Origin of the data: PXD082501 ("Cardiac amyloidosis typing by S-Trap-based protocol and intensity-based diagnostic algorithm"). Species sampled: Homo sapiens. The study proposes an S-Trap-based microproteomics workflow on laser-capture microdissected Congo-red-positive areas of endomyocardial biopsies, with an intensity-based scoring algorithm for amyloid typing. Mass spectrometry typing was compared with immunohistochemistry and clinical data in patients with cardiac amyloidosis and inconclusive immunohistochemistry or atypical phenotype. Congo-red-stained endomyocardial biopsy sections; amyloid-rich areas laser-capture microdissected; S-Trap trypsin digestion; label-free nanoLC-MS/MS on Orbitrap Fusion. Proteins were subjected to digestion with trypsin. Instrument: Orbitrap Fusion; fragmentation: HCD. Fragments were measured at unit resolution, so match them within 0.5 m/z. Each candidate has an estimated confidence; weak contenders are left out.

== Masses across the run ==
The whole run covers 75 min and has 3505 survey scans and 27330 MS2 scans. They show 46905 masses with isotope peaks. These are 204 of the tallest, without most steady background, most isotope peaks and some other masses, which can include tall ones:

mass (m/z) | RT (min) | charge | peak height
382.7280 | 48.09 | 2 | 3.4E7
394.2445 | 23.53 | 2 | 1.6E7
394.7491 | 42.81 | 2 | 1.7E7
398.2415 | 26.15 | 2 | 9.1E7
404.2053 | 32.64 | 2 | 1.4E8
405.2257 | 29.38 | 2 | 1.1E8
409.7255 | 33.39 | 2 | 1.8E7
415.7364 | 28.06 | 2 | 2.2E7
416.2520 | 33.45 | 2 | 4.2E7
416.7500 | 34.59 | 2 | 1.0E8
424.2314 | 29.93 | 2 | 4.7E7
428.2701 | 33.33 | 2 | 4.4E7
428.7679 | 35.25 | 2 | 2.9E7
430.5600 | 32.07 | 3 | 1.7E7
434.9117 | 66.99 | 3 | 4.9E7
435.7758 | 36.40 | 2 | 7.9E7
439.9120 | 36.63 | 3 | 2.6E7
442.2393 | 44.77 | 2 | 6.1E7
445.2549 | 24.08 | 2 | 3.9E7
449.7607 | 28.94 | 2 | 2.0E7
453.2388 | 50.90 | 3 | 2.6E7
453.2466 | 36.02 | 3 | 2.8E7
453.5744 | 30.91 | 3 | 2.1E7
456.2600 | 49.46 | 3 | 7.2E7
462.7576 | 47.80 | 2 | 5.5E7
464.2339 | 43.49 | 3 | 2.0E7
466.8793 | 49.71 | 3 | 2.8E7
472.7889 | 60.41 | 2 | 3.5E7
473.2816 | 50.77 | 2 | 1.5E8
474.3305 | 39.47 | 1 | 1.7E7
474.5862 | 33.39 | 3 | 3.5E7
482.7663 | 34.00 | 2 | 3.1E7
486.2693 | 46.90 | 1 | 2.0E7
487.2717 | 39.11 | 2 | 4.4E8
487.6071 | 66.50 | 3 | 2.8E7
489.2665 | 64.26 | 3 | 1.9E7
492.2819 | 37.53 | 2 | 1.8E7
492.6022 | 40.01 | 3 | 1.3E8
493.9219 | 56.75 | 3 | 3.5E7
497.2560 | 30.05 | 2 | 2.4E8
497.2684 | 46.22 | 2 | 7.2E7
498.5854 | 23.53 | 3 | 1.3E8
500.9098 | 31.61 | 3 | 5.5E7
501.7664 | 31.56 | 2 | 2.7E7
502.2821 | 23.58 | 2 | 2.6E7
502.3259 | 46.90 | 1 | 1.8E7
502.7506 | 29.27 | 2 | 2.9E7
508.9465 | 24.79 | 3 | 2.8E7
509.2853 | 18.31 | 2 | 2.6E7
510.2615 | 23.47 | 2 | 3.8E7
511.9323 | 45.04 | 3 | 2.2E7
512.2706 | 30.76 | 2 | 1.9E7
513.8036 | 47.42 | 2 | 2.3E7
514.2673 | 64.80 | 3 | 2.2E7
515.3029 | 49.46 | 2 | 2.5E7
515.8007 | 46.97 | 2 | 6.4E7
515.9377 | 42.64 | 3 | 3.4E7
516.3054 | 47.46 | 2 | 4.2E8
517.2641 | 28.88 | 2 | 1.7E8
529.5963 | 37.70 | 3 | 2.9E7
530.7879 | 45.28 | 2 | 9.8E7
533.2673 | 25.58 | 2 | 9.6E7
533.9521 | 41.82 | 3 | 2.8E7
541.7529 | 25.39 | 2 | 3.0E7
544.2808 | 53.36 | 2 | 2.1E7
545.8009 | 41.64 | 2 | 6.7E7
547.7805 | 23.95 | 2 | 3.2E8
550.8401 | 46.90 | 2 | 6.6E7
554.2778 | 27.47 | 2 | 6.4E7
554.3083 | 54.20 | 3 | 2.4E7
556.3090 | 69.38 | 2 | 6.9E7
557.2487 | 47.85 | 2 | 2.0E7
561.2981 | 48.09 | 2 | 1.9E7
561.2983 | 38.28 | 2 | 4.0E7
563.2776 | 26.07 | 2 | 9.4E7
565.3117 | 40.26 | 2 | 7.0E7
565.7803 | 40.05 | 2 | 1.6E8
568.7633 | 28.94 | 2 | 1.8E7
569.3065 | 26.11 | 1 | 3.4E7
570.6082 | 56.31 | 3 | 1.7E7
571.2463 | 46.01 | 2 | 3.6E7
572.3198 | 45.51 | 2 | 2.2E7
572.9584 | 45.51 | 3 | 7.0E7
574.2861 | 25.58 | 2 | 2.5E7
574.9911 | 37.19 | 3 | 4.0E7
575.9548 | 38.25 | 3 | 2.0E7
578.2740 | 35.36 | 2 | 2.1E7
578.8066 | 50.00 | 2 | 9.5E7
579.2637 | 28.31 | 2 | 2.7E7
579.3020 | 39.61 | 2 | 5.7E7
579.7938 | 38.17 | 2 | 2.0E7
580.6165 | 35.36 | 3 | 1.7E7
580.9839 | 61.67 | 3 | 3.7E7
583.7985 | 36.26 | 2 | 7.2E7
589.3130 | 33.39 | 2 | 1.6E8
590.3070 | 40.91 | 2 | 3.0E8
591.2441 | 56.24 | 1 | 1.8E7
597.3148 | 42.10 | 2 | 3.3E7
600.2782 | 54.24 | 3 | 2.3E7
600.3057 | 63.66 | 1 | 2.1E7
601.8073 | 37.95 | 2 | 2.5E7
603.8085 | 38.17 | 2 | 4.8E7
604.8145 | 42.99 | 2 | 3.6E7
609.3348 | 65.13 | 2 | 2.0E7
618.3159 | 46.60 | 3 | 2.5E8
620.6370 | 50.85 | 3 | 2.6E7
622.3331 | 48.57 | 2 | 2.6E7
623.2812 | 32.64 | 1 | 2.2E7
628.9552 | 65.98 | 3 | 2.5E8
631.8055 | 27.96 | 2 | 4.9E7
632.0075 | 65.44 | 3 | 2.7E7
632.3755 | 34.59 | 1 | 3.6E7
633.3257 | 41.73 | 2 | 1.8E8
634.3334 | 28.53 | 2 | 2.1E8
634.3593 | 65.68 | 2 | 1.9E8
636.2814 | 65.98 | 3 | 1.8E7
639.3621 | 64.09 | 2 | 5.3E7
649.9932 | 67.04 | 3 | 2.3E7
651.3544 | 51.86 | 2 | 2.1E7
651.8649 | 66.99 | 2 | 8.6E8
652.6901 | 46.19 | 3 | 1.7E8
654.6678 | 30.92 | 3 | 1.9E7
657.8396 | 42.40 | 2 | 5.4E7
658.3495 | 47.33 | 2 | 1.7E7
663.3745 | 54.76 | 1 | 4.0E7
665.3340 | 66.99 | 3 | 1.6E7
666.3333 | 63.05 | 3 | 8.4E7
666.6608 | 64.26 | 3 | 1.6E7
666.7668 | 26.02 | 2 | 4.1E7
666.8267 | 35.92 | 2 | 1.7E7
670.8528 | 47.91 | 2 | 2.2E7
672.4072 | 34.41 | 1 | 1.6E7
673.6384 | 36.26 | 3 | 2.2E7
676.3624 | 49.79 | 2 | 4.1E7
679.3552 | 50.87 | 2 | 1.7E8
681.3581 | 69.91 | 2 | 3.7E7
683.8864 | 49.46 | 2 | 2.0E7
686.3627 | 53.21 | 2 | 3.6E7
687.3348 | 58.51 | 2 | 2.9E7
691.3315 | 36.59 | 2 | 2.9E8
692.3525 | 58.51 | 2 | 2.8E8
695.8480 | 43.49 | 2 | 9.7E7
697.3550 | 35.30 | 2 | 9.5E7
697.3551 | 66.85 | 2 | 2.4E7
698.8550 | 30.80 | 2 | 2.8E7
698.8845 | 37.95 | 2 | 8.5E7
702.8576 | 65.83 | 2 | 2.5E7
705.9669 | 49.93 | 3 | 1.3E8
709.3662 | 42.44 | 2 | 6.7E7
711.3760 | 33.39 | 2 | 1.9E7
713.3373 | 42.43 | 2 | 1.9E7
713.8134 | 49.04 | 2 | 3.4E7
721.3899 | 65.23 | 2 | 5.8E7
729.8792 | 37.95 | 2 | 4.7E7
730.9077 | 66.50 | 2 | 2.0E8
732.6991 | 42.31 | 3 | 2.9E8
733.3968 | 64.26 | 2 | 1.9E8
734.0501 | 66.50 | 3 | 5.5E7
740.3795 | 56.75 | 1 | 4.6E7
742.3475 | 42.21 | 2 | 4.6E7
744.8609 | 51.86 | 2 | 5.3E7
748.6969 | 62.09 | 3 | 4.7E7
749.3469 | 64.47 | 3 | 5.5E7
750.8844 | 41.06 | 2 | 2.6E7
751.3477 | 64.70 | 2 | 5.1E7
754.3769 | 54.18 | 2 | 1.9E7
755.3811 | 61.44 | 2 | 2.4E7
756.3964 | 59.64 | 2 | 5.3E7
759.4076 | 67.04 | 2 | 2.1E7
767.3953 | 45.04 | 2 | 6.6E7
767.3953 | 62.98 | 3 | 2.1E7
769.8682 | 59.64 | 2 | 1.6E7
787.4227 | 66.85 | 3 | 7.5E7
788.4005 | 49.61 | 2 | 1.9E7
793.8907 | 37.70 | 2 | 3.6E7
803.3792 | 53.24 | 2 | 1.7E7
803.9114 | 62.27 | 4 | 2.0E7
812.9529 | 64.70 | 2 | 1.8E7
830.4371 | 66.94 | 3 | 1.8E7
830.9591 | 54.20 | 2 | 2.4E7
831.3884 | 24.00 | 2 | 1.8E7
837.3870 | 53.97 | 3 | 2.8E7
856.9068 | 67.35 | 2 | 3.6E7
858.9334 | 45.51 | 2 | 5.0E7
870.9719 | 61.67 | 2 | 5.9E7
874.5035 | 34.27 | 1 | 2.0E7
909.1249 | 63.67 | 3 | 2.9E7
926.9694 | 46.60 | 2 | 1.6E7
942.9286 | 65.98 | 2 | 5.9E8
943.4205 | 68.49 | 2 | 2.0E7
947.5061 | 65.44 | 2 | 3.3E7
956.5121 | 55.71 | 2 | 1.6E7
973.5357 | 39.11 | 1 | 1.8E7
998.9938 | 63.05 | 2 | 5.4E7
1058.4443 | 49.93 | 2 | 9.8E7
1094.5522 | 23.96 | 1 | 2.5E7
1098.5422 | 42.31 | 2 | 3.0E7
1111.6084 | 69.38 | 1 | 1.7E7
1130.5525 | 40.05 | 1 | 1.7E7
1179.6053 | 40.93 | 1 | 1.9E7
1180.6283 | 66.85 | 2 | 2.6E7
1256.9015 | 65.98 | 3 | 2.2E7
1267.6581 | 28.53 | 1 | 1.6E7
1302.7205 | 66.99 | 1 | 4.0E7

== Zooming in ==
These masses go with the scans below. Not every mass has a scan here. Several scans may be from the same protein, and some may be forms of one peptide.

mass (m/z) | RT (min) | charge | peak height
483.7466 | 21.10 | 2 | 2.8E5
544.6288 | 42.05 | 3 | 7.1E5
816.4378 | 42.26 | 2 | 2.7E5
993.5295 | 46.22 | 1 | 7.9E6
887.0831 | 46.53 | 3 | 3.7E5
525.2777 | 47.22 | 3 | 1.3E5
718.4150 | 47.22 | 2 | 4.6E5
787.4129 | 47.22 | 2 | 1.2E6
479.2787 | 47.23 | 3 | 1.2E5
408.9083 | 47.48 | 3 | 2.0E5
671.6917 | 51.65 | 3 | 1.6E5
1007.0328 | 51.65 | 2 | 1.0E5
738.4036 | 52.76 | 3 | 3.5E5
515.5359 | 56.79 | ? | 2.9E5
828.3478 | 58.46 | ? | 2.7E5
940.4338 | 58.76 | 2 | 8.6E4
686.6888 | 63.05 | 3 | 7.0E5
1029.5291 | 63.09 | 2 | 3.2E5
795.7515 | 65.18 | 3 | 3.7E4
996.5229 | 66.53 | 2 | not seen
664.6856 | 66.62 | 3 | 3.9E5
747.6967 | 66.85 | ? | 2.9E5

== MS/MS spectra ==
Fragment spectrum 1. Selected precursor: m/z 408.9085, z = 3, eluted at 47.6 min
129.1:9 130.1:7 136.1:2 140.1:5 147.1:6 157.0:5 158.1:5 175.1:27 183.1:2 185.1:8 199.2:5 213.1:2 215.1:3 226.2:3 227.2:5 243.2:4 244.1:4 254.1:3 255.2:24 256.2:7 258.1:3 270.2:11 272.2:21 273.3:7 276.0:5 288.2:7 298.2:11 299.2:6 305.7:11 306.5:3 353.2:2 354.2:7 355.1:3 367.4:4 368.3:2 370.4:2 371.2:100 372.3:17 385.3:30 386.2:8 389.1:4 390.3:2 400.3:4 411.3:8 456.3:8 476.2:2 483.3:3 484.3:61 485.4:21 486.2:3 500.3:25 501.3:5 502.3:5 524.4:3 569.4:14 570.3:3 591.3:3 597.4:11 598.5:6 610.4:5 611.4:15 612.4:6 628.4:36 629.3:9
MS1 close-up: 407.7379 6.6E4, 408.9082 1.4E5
Peak identities:
ion	m/z
y1	175.1
y2	272.2
y3	385.3
y4	500.3
y5	628.4
b4	484.3
b5	597.4
y2-NH3	255.2
y5-NH3	611.4
y5-H2O(2+)	305.7
b3-H2O	353.2
a1	129.1
b3 or y6(2+)	371.2
y3+i	386.2
y4+i	501.3
b5+i	598.5
y5-NH3+i	612.4
y5+i	629.3
Top candidate: RVDLIQDLPR
Estimated confidence: 0.99
From: Titin (TTN, Q8WZ42)

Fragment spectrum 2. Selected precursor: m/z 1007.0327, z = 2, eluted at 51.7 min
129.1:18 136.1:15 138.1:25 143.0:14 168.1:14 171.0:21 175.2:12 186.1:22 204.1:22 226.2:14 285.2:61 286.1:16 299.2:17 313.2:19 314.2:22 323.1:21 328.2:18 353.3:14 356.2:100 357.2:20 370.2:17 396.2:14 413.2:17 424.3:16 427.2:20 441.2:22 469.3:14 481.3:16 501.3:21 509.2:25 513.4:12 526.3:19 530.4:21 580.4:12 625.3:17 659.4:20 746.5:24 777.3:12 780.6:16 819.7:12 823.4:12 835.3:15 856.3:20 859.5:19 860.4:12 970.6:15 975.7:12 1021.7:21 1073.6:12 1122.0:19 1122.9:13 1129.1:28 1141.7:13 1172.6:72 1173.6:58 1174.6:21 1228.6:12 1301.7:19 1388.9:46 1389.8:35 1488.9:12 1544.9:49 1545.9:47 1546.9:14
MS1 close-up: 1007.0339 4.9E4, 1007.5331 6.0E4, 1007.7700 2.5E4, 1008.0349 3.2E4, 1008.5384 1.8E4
Peak identities:
ion	m/z
y5	530.4
y6	659.4
y7	746.5
y8	859.5
y11	1172.6
y12	1301.7
y13	1388.9
y15	1544.9
b2	171.0
b3	285.2
b4	356.2
b5	469.3
b6	526.3
b7	625.3
y1-H2O	129.1
y3-H2O	299.2
y9-H2O	970.6
b6-NH3	509.2
b9-H2O	823.4
a4	328.2
b4+i	357.2
y8+i	860.4
y11+i	1173.6
y13+i	1389.8
y15+i	1545.9
Top candidate: AVNAIGVSEPSEISENVVAK
Estimated confidence: 0.99
From: Titin (TTN, Q8WZ42)

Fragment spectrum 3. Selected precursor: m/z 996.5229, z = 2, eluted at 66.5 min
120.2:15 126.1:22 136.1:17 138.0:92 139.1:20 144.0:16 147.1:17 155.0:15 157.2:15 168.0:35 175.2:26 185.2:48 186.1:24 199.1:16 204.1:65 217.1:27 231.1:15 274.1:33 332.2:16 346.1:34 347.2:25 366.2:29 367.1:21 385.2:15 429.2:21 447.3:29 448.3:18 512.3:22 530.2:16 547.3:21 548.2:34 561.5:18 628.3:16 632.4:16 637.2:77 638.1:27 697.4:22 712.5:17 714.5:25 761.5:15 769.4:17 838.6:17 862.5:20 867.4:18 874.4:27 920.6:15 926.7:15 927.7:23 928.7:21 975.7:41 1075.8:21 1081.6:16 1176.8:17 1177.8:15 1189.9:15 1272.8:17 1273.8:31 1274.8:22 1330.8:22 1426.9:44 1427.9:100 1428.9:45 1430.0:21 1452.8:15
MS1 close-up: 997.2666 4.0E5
Peak identities:
ion	m/z
y1	147.1
y5	561.5
y12	1272.8
y12(2+)	637.2
y14	1426.9
b2	217.1
y2-NH3	231.1
b2-H2O	199.1
b3-H2O	346.1
b4-H2O	447.3
b5-H2O	548.2
immonium F	120.2
immonium Y	136.1
Top candidate: DTFTTPGPPYALAVVDVTK
Estimated confidence: 0.90
From: Titin (TTN, Q8WZ42)

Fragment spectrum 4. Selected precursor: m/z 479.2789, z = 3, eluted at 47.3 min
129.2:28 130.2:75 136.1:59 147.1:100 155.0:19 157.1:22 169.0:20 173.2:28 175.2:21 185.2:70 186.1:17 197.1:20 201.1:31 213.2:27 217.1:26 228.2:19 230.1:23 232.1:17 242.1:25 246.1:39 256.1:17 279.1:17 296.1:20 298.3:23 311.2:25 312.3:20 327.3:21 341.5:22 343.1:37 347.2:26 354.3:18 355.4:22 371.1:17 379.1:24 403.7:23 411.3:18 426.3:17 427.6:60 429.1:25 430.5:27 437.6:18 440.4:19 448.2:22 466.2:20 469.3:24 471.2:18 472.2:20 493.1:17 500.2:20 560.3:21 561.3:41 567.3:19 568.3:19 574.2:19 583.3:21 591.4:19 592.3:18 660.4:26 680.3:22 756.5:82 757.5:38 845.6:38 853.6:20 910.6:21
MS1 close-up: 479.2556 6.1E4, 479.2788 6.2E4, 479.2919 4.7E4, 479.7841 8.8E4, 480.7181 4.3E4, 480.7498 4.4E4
Peak identities:
ion	m/z
y1	147.1
y2	246.1
y3	347.2
y5	560.3
y7	756.5
y7(2+)	379.1
y8	853.6
y8(2+)	427.6
y9	910.6
b2	213.2
b4	429.1
b6	583.3
b7	680.3
y2-H2O	228.2
b4-H2O	411.3
a2	185.2
y7+i	757.5
Top candidate: VLDTPGPPVNVTVK
Estimated confidence: 0.99
From: Titin (TTN, Q8WZ42)

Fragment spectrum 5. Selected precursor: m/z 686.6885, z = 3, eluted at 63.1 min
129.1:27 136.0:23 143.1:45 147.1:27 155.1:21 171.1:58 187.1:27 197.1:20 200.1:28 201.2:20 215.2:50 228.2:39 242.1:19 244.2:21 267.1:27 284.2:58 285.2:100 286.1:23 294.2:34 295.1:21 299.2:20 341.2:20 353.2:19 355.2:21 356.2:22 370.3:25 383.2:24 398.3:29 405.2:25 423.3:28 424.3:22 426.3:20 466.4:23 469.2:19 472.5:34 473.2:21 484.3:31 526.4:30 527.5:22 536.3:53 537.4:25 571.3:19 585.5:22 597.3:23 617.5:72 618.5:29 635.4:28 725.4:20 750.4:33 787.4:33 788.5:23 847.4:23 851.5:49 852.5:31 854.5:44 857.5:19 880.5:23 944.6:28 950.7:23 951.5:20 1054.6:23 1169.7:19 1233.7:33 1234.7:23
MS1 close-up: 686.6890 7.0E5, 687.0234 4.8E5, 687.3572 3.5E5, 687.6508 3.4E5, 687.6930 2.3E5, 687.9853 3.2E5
Peak identities:
ion	m/z
y1	147.1
y2	294.2
y3	423.3
y4	536.3
y5	635.4
y6	750.4
y7	851.5
y7(2+)	426.3
y8	950.7
y11	1233.7
y11(2+)	617.5
y18(2+)	944.6
b2	171.1
b3	285.2
b4	398.3
b5	469.2
b6	526.4
b3-H2O	267.1
a4	370.3
a2 or b3(2+)	143.1
y4+i	537.4
y7+i	852.5
y11+i	1234.7
Top candidate: AVNIAGIGEPGEVTDVIEM[Oxidation]K
Estimated confidence: 0.99
From: Titin (TTN, Q8WZ42)

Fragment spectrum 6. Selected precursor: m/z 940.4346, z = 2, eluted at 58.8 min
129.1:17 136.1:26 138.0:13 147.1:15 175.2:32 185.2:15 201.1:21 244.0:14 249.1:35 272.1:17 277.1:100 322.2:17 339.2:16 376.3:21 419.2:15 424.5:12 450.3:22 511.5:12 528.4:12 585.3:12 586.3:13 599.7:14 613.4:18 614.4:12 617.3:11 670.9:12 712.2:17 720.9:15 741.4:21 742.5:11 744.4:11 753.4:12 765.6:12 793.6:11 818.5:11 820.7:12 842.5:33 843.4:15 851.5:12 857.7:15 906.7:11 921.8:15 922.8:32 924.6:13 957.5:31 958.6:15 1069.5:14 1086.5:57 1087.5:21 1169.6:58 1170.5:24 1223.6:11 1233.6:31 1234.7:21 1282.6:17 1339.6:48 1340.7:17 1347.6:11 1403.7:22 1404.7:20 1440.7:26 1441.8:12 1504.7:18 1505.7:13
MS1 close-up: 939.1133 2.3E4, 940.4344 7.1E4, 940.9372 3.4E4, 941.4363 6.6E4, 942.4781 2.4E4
Peak identities:
ion	m/z
y1	175.2
y2	322.2
y3	450.3
y4	613.4
y5	741.4
y6	842.5
y7	957.5
y8	1086.5
y9	1233.6
y9(2+)	617.3
y11	1403.7
y12	1504.7
b2	277.1
b3	376.3
y8-NH3	1069.5
a2	249.1
immonium Y	136.1
y5+i	742.5
y6+i	843.4
y7+i	958.6
y8+i	1087.5
y9+i	1234.7
y11+i	1404.7
y12+i	1505.7
Top candidate: FEVTGLM[Oxidation]EDTQYQFR
Estimated confidence: 0.99
From: Titin (TTN, Q8WZ42)

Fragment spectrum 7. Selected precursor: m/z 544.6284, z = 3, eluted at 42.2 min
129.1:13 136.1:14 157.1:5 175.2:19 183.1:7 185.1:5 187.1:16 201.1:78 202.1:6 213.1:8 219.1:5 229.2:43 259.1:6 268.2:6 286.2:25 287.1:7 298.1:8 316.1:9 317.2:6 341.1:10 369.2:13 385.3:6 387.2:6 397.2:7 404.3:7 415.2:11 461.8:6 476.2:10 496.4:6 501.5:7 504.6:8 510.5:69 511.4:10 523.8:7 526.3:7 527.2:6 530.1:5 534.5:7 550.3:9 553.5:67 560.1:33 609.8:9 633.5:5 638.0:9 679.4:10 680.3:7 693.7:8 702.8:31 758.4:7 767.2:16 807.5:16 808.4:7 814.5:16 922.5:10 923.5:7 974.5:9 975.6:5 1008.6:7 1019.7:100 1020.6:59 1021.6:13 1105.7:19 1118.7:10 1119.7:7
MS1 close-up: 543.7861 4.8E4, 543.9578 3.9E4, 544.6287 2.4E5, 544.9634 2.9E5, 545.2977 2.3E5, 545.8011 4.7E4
Peak identities:
ion	m/z
y1	175.2
y4	550.3
y5	679.4
y6	807.5
y7	922.5
y7(2+)	461.8
y8	1019.7
y8(2+)	510.5
y9	1118.7
y9(2+)	560.1
y10(2+)	609.8
y11(2+)	638.0
y12(2+)	702.8
y13(2+)	767.2
b2	229.2
b4	415.2
y1-H2O	157.1
b4-H2O	397.2
a2	201.1
immonium Y	136.1
y6+i	808.4
y7+i	923.5
y8+i	1020.6
y9+i	1119.7
Top candidate: VEEGVVPDKEYVLR
Estimated confidence: 0.99
From: Titin (TTN, Q8WZ42)

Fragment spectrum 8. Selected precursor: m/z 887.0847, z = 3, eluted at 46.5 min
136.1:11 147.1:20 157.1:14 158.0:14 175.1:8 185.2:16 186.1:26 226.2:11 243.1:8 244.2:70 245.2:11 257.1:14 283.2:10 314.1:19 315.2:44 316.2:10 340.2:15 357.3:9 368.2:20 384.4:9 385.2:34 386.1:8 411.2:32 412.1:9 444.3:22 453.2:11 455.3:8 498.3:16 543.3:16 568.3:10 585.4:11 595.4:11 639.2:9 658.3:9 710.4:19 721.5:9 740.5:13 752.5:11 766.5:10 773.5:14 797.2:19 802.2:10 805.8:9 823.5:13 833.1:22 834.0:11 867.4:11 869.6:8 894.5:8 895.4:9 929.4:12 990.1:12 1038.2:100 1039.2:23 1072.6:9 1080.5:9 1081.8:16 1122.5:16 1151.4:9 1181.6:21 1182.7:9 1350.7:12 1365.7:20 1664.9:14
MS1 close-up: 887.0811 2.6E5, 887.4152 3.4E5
Peak identities:
ion	m/z
y1	147.1
y2	244.2
y3	315.2
y4	444.3
y5	543.3
y6	658.3
y7	773.5
y8	929.4
y9	1080.5
y10	1181.6
y15	1664.9
y15(2+)	833.1
y19(2+)	1038.2
y20(2+)	1081.8
y20(3+)	721.5
b2	186.1
b3	257.1
b4	314.1
b5	385.2
b6	498.3
b7	585.4
y2-H2O	226.2
y20-H2O(2+)	1072.6
b5-NH3	368.2
b7-NH3	568.3
y12 or b15	1365.7
b5+i	386.1
y10+i	1182.7
Top candidate: NAAGAISPPSEPSDAITC[Trioxidation]RDDVEAPK
Estimated confidence: 0.90
From: Titin (TTN, Q8WZ42)

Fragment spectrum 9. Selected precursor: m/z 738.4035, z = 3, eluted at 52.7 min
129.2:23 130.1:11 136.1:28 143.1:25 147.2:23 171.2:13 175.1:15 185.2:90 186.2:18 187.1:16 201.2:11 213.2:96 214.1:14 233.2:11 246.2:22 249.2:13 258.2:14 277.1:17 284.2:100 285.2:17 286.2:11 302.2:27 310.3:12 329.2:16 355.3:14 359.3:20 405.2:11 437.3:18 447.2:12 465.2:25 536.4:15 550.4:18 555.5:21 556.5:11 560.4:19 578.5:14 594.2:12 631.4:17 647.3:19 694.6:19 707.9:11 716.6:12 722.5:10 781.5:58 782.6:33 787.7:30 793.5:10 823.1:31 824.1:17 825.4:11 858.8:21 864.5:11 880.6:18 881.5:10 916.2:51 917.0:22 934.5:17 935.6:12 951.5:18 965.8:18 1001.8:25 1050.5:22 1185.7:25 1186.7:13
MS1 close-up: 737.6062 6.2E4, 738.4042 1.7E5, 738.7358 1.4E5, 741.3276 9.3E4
Peak identities:
ion	m/z
y1	147.2
y2	246.2
y3	359.3
y5	555.5
y7	781.5
y8	880.6
y11	1185.7
y13(2+)	694.6
y15(2+)	787.7
y16(2+)	823.1
y17(2+)	858.8
y18(2+)	916.2
y19(2+)	965.8
b2	213.2
b3	284.2
y1-H2O	129.2
b15-H2O(2+)	707.9
a2	185.2
a4	355.3
y7+i	782.6
y8+i	881.5
y11+i	1186.7
Top candidate: VLAVN[Deamidated]AAGESDPAHVPEPVLVK
Estimated confidence: 0.45
From: Titin (TTN, Q8WZ42), if the peptide is right

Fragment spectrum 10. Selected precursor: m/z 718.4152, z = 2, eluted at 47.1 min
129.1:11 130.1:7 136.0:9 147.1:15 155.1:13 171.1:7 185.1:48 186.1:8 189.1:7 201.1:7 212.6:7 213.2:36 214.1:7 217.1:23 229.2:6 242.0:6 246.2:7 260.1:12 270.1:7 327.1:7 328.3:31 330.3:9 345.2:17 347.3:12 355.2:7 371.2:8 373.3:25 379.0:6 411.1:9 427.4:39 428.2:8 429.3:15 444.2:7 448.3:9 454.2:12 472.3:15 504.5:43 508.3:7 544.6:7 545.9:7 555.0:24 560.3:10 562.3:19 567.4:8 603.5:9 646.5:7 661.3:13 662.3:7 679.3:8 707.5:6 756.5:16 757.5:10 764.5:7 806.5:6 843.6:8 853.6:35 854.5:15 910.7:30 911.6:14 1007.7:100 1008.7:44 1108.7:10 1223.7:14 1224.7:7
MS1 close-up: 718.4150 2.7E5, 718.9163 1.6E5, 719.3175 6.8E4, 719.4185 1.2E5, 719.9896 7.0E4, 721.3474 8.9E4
The same neutral mass as scan 4, at another charge and at about the same time. Recurring here: that scan's y2, y3, y5, y7, y7(2+), y8, y8(2+) and y9.
Peak identities:
ion	m/z
y1	147.1
y2	246.2
y3	347.3
y5	560.3
y7	756.5
y7(2+)	379.0
y8	853.6
y8(2+)	427.4
y9	910.7
y10	1007.7
y10(2+)	504.5
y11	1108.7
y11(2+)	555.0
y12	1223.7
b2	213.2
b3	328.3
b4	429.3
y1-H2O	129.1
y2-NH3	229.2
y3-NH3	330.3
y12-H2O(2+)	603.5
b4-H2O	411.1
b5-H2O	508.3
a2	185.1
y7+i	757.5
y8+i	854.5
y9+i	911.6
y10+i	1008.7
y12+i	1224.7
Top candidate: VLDTPGPPVNVTVK
Estimated confidence: 0.99
From: Titin (TTN, Q8WZ42)

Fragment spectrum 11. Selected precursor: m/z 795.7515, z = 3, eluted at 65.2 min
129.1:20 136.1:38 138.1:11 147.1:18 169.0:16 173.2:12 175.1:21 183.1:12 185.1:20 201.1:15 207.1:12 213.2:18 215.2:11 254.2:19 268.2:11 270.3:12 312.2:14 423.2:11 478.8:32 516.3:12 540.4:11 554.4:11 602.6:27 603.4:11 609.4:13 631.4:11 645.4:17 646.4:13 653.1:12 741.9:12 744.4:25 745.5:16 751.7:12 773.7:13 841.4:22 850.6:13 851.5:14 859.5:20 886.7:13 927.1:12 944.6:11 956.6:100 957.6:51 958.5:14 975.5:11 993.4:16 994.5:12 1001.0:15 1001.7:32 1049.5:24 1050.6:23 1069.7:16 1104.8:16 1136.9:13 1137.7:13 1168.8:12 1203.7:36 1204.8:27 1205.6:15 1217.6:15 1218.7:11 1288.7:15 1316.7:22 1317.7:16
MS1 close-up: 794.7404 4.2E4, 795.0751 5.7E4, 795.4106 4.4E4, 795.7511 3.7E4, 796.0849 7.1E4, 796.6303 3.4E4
Peak identities:
ion	m/z
y1	175.1
y4	516.3
y5	645.4
y6	744.4
y7	859.5
y8	956.6
y8(2+)	478.8
y9	1069.7
y10	1168.8
y17(2+)	886.7
y19(2+)	1001.0
y22(2+)	1136.9
b2	201.1
b11	1049.5
b13	1217.6
b13(2+)	609.4
b14	1316.7
b2-H2O	183.1
b3-H2O	254.2
a2	173.2
b9 or y7-H2O	841.4
y6+i	745.5
y8+i	957.6
b13+i	1218.7
b14+i	1317.7
Top candidate: ISAINDAGVGEPAVIPDVEIVER with a sodium ion in place of a proton (+21.982 Da) (unlocalised)
Estimated confidence: 0.90
From: Titin (TTN, Q8WZ42)

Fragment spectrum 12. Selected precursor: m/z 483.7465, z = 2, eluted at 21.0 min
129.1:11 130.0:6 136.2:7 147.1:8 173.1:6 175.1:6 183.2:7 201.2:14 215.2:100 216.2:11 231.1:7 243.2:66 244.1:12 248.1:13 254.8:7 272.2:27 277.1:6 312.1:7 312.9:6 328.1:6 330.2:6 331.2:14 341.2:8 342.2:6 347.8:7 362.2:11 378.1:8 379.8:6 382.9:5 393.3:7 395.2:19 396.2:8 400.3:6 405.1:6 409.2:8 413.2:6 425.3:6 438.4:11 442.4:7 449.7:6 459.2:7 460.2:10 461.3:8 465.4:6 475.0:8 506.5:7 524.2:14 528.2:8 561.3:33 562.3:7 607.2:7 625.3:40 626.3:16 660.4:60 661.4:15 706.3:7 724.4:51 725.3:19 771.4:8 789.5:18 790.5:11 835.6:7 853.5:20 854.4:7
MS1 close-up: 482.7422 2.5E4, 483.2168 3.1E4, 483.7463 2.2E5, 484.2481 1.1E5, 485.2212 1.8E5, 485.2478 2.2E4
Peak identities:
ion	m/z
y1	147.1
y2	248.1
y3	395.2
y4	524.2
y5	625.3
y6	724.4
y7	853.5
b2	243.2
y1-H2O	129.1
y2-NH3	231.1
y3-NH3	378.1
y6-H2O	706.3
b4-H2O	425.3
a2	215.2
precursor-H2O(2+)	475.0
y5+i	626.3
y6+i	725.3
y7+i	854.4
Top candidate: LEVTEM[Oxidation]TK
Estimated confidence: 0.99
From: Titin (TTN, Q8WZ42)

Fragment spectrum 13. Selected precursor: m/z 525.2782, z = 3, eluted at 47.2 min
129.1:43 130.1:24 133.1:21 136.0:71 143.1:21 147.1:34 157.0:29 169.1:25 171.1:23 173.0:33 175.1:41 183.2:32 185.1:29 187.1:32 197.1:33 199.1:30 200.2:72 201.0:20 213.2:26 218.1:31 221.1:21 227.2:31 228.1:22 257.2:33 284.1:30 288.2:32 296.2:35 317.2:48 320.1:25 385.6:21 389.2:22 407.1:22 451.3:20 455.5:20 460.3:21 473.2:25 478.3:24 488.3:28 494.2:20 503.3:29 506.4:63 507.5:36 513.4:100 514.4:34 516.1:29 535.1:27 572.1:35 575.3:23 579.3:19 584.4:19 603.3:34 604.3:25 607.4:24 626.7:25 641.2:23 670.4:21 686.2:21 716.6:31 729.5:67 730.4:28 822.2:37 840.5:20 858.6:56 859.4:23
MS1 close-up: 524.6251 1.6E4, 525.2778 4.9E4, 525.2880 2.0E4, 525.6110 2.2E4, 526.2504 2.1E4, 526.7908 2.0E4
Peak identities:
ion	m/z
y1	147.1
y2	218.1
y3	317.2
y5	513.4
y7	729.5
y8	858.6
y10(2+)	535.1
b2	221.1
b3	320.1
b5	506.4
b6	603.3
b7	716.6
y1-H2O	129.1
y2-H2O	200.2
b5-H2O	488.3
immonium Y	136.0
y5+i	514.4
y7+i	730.4
y8+i	859.4
Top candidate: YGVGEPLESEPVVAK
Estimated confidence: 0.99
From: Titin (TTN, Q8WZ42)

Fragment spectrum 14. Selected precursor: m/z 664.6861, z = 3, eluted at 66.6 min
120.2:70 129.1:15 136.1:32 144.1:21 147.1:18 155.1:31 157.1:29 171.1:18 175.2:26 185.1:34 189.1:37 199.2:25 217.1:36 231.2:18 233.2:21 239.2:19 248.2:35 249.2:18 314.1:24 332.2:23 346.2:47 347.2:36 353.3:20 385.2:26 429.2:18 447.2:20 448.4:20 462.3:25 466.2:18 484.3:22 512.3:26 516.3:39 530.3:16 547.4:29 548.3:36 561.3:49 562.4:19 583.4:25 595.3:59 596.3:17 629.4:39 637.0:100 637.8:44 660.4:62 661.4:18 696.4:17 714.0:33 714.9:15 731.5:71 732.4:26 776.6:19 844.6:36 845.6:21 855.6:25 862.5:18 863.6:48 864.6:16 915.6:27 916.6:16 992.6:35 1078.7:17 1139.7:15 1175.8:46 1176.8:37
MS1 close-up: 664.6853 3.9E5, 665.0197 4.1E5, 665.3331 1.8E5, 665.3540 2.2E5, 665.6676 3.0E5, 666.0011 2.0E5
The same neutral mass as scan 3, in a different charge state and at about the same time. Recurring here: scan 3's b2, y1, y5 and y12(2+).
Peak identities:
ion	m/z
y1	147.1
y2	248.2
y3	347.2
y4	462.3
y5	561.3
y6	660.4
y7	731.5
y8	844.6
y9	915.6
y10	1078.7
y11	1175.8
y12(2+)	637.0
y14(2+)	714.0
b2	217.1
b4(2+)	233.2
b6(2+)	332.2
y1-H2O	129.1
y2-NH3	231.2
b2-H2O	199.2
b4-H2O	447.2
b5-H2O	548.3
b10-H2O(2+)	530.3
a2	189.1
immonium F	120.2
immonium Y	136.1
y5+i	562.4
y6+i	661.4
y7+i	732.4
y8+i	845.6
y9+i	916.6
y11+i	1176.8
Top candidate: DTFTTPGPPYALAVVDVTK
Estimated confidence: 0.99
From: Titin (TTN, Q8WZ42)

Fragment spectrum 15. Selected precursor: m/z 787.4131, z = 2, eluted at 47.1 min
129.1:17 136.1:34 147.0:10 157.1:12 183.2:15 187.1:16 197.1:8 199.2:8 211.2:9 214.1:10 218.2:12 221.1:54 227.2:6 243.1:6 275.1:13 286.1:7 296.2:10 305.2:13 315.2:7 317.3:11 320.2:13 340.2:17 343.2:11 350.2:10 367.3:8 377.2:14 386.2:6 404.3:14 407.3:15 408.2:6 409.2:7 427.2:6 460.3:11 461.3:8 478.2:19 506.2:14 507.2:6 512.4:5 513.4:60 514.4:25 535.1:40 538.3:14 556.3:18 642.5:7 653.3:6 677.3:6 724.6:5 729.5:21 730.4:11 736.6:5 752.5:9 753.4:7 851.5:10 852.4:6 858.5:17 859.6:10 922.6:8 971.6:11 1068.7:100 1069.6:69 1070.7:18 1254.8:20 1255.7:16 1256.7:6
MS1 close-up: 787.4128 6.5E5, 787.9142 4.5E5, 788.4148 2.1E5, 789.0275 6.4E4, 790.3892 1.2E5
The same neutral mass as scan 13, in a different charge state and at about the same time. The peaks in common include that scan's b5, y1, y2, y3, y5, y7, y8 and y10(2+).
Peak identities:
ion	m/z
y1	147.0
y2	218.2
y3	317.3
y5	513.4
y6	642.5
y7	729.5
y8	858.5
y9	971.6
y10	1068.7
y10(2+)	535.1
y12	1254.8
y13(2+)	677.3
b2	221.1
b3	320.2
b4	377.2
b5	506.2
y1-H2O	129.1
a5	478.2
b5+i	507.2
y5+i	514.4
y7+i	730.4
y8+i	859.6
y10+i	1069.6
y12+i	1255.7
Top candidate: YGVGEPLESEPVVAK
Estimated confidence: 0.99
From: Titin (TTN, Q8WZ42)

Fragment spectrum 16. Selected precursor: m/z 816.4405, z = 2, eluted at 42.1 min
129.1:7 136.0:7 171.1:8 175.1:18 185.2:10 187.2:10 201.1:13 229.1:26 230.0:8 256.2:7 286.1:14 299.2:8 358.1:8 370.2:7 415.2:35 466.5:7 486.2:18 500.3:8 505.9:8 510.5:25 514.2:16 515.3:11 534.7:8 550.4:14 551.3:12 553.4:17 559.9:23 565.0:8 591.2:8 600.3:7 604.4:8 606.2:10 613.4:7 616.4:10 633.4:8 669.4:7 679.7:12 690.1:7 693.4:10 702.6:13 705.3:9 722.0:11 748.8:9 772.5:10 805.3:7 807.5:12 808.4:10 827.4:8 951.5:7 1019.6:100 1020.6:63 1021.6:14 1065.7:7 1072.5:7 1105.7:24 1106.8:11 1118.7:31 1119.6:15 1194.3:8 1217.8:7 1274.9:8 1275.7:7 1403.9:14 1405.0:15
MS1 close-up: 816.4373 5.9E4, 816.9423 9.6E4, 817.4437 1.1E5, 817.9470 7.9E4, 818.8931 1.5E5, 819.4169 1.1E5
The same neutral mass as scan 7, at another charge and at about the same time. Recurring here: scan 7's b4, y1, y4, y8, y8(2+), y9, y9(2+) and y12(2+).
Peak identities:
ion	m/z
y1	175.1
y4	550.4
y8	1019.6
y8(2+)	510.5
y9	1118.7
y9(2+)	559.9
y10	1217.8
y11	1274.9
y12	1403.9
y12(2+)	702.6
b2	229.1
b3	358.1
b4	415.2
b5	514.2
b6	613.4
y3-NH3	370.2
a2	201.1
a5	486.2
y12-H2O(2+) or b7-NH3	693.4
immonium Y	136.0
y8+i	1020.6
y9+i	1119.6
y11+i	1275.7
y12+i	1405.0
Top candidate: VEEGVVPDKEYVLR
Estimated confidence: 0.99
From: Titin (TTN, Q8WZ42)

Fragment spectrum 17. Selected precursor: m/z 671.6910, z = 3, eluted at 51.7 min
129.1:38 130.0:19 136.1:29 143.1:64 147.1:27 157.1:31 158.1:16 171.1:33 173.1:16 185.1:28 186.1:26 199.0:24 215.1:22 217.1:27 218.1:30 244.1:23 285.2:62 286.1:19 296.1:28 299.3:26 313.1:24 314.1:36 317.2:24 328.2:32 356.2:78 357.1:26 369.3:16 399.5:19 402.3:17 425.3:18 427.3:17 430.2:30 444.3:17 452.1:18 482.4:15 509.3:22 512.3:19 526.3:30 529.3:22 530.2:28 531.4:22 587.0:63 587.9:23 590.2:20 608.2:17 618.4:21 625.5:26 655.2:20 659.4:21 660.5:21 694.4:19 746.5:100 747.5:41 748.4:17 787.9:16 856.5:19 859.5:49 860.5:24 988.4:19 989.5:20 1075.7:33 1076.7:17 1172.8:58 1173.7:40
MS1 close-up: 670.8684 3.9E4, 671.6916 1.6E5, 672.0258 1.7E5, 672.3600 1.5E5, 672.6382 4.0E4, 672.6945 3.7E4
Same neutral mass as scan 2, at another charge and at about the same time. The peaks in common include that scan's b3, b4, b6, y5, y6, y7, y8 and y11.
Peak identities:
ion	m/z
y1	147.1
y2	218.1
y3	317.2
y5	530.2
y6	659.4
y7	746.5
y8	859.5
y9	988.4
y10	1075.7
y11	1172.8
y11(2+)	587.0
b2	171.1
b3	285.2
b4	356.2
b6	526.3
y1-H2O	129.1
y10-H2O(2+)	529.3
b6-NH3	509.3
b8-H2O	694.4
a2	143.1
a4	328.2
b7 or b13-H2O(2+)	625.5
b4+i	357.1
y7+i	747.5
y8+i	860.5
y10+i	1076.7
y11+i	1173.7
Top candidate: AVNAIGVSEPSEISENVVAK
Estimated confidence: 0.99
From: Titin (TTN, Q8WZ42)

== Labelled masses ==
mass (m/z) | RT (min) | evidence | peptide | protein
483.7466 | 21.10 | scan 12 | LEVTEM[Oxidation]TK | TTN
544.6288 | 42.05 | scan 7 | VEEGVVPDKEYVLR | TTN
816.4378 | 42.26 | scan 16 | VEEGVVPDKEYVLR | TTN
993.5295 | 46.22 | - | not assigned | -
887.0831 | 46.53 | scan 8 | NAAGAISPPSEPSDAITC[Trioxidation]RDDVEAPK | TTN
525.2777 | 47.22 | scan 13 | YGVGEPLESEPVVAK | TTN
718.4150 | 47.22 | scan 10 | VLDTPGPPVNVTVK | TTN
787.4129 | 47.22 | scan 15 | YGVGEPLESEPVVAK | TTN
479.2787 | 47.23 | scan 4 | VLDTPGPPVNVTVK | TTN
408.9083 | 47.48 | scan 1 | RVDLIQDLPR | TTN
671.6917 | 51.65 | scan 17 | AVNAIGVSEPSEISENVVAK | TTN
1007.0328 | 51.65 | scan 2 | AVNAIGVSEPSEISENVVAK | TTN
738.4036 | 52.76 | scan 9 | VLAVN[Deamidated]AAGESDPAHVPEPVLVK (only a guess) | TTN, if the peptide is right
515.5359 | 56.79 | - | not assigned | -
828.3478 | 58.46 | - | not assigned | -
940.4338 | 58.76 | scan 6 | FEVTGLM[Oxidation]EDTQYQFR | TTN
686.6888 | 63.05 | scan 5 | AVNIAGIGEPGEVTDVIEM[Oxidation]K | TTN
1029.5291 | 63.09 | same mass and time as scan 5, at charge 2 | AVNIAGIGEPGEVTDVIEM[Oxidation]K | TTN
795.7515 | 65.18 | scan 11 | ISAINDAGVGEPAVIPDVEIVER + a sodium ion in place of a proton (+21.982 Da) (site open) | TTN
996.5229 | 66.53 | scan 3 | DTFTTPGPPYALAVVDVTK | TTN
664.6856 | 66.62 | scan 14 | DTFTTPGPPYALAVVDVTK | TTN
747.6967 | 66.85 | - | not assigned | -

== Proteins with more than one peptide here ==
- Scans 1, 2, 3, 4, 5, 6, 7, 8, 10, 11, 12, 13, 14, 15, 16 and 17: 11 peptides of Titin (TTN, Q8WZ42). These scans cover residues 15106-15124, 15273-15286, 15289-15308, 17424-17443, 18881-18890, 19732-19739, 20576-20590, 20710-20723, 21675-21697, 22362-22387 and 23644-23658 of its 34350 residues. Scan 9 may belong here too.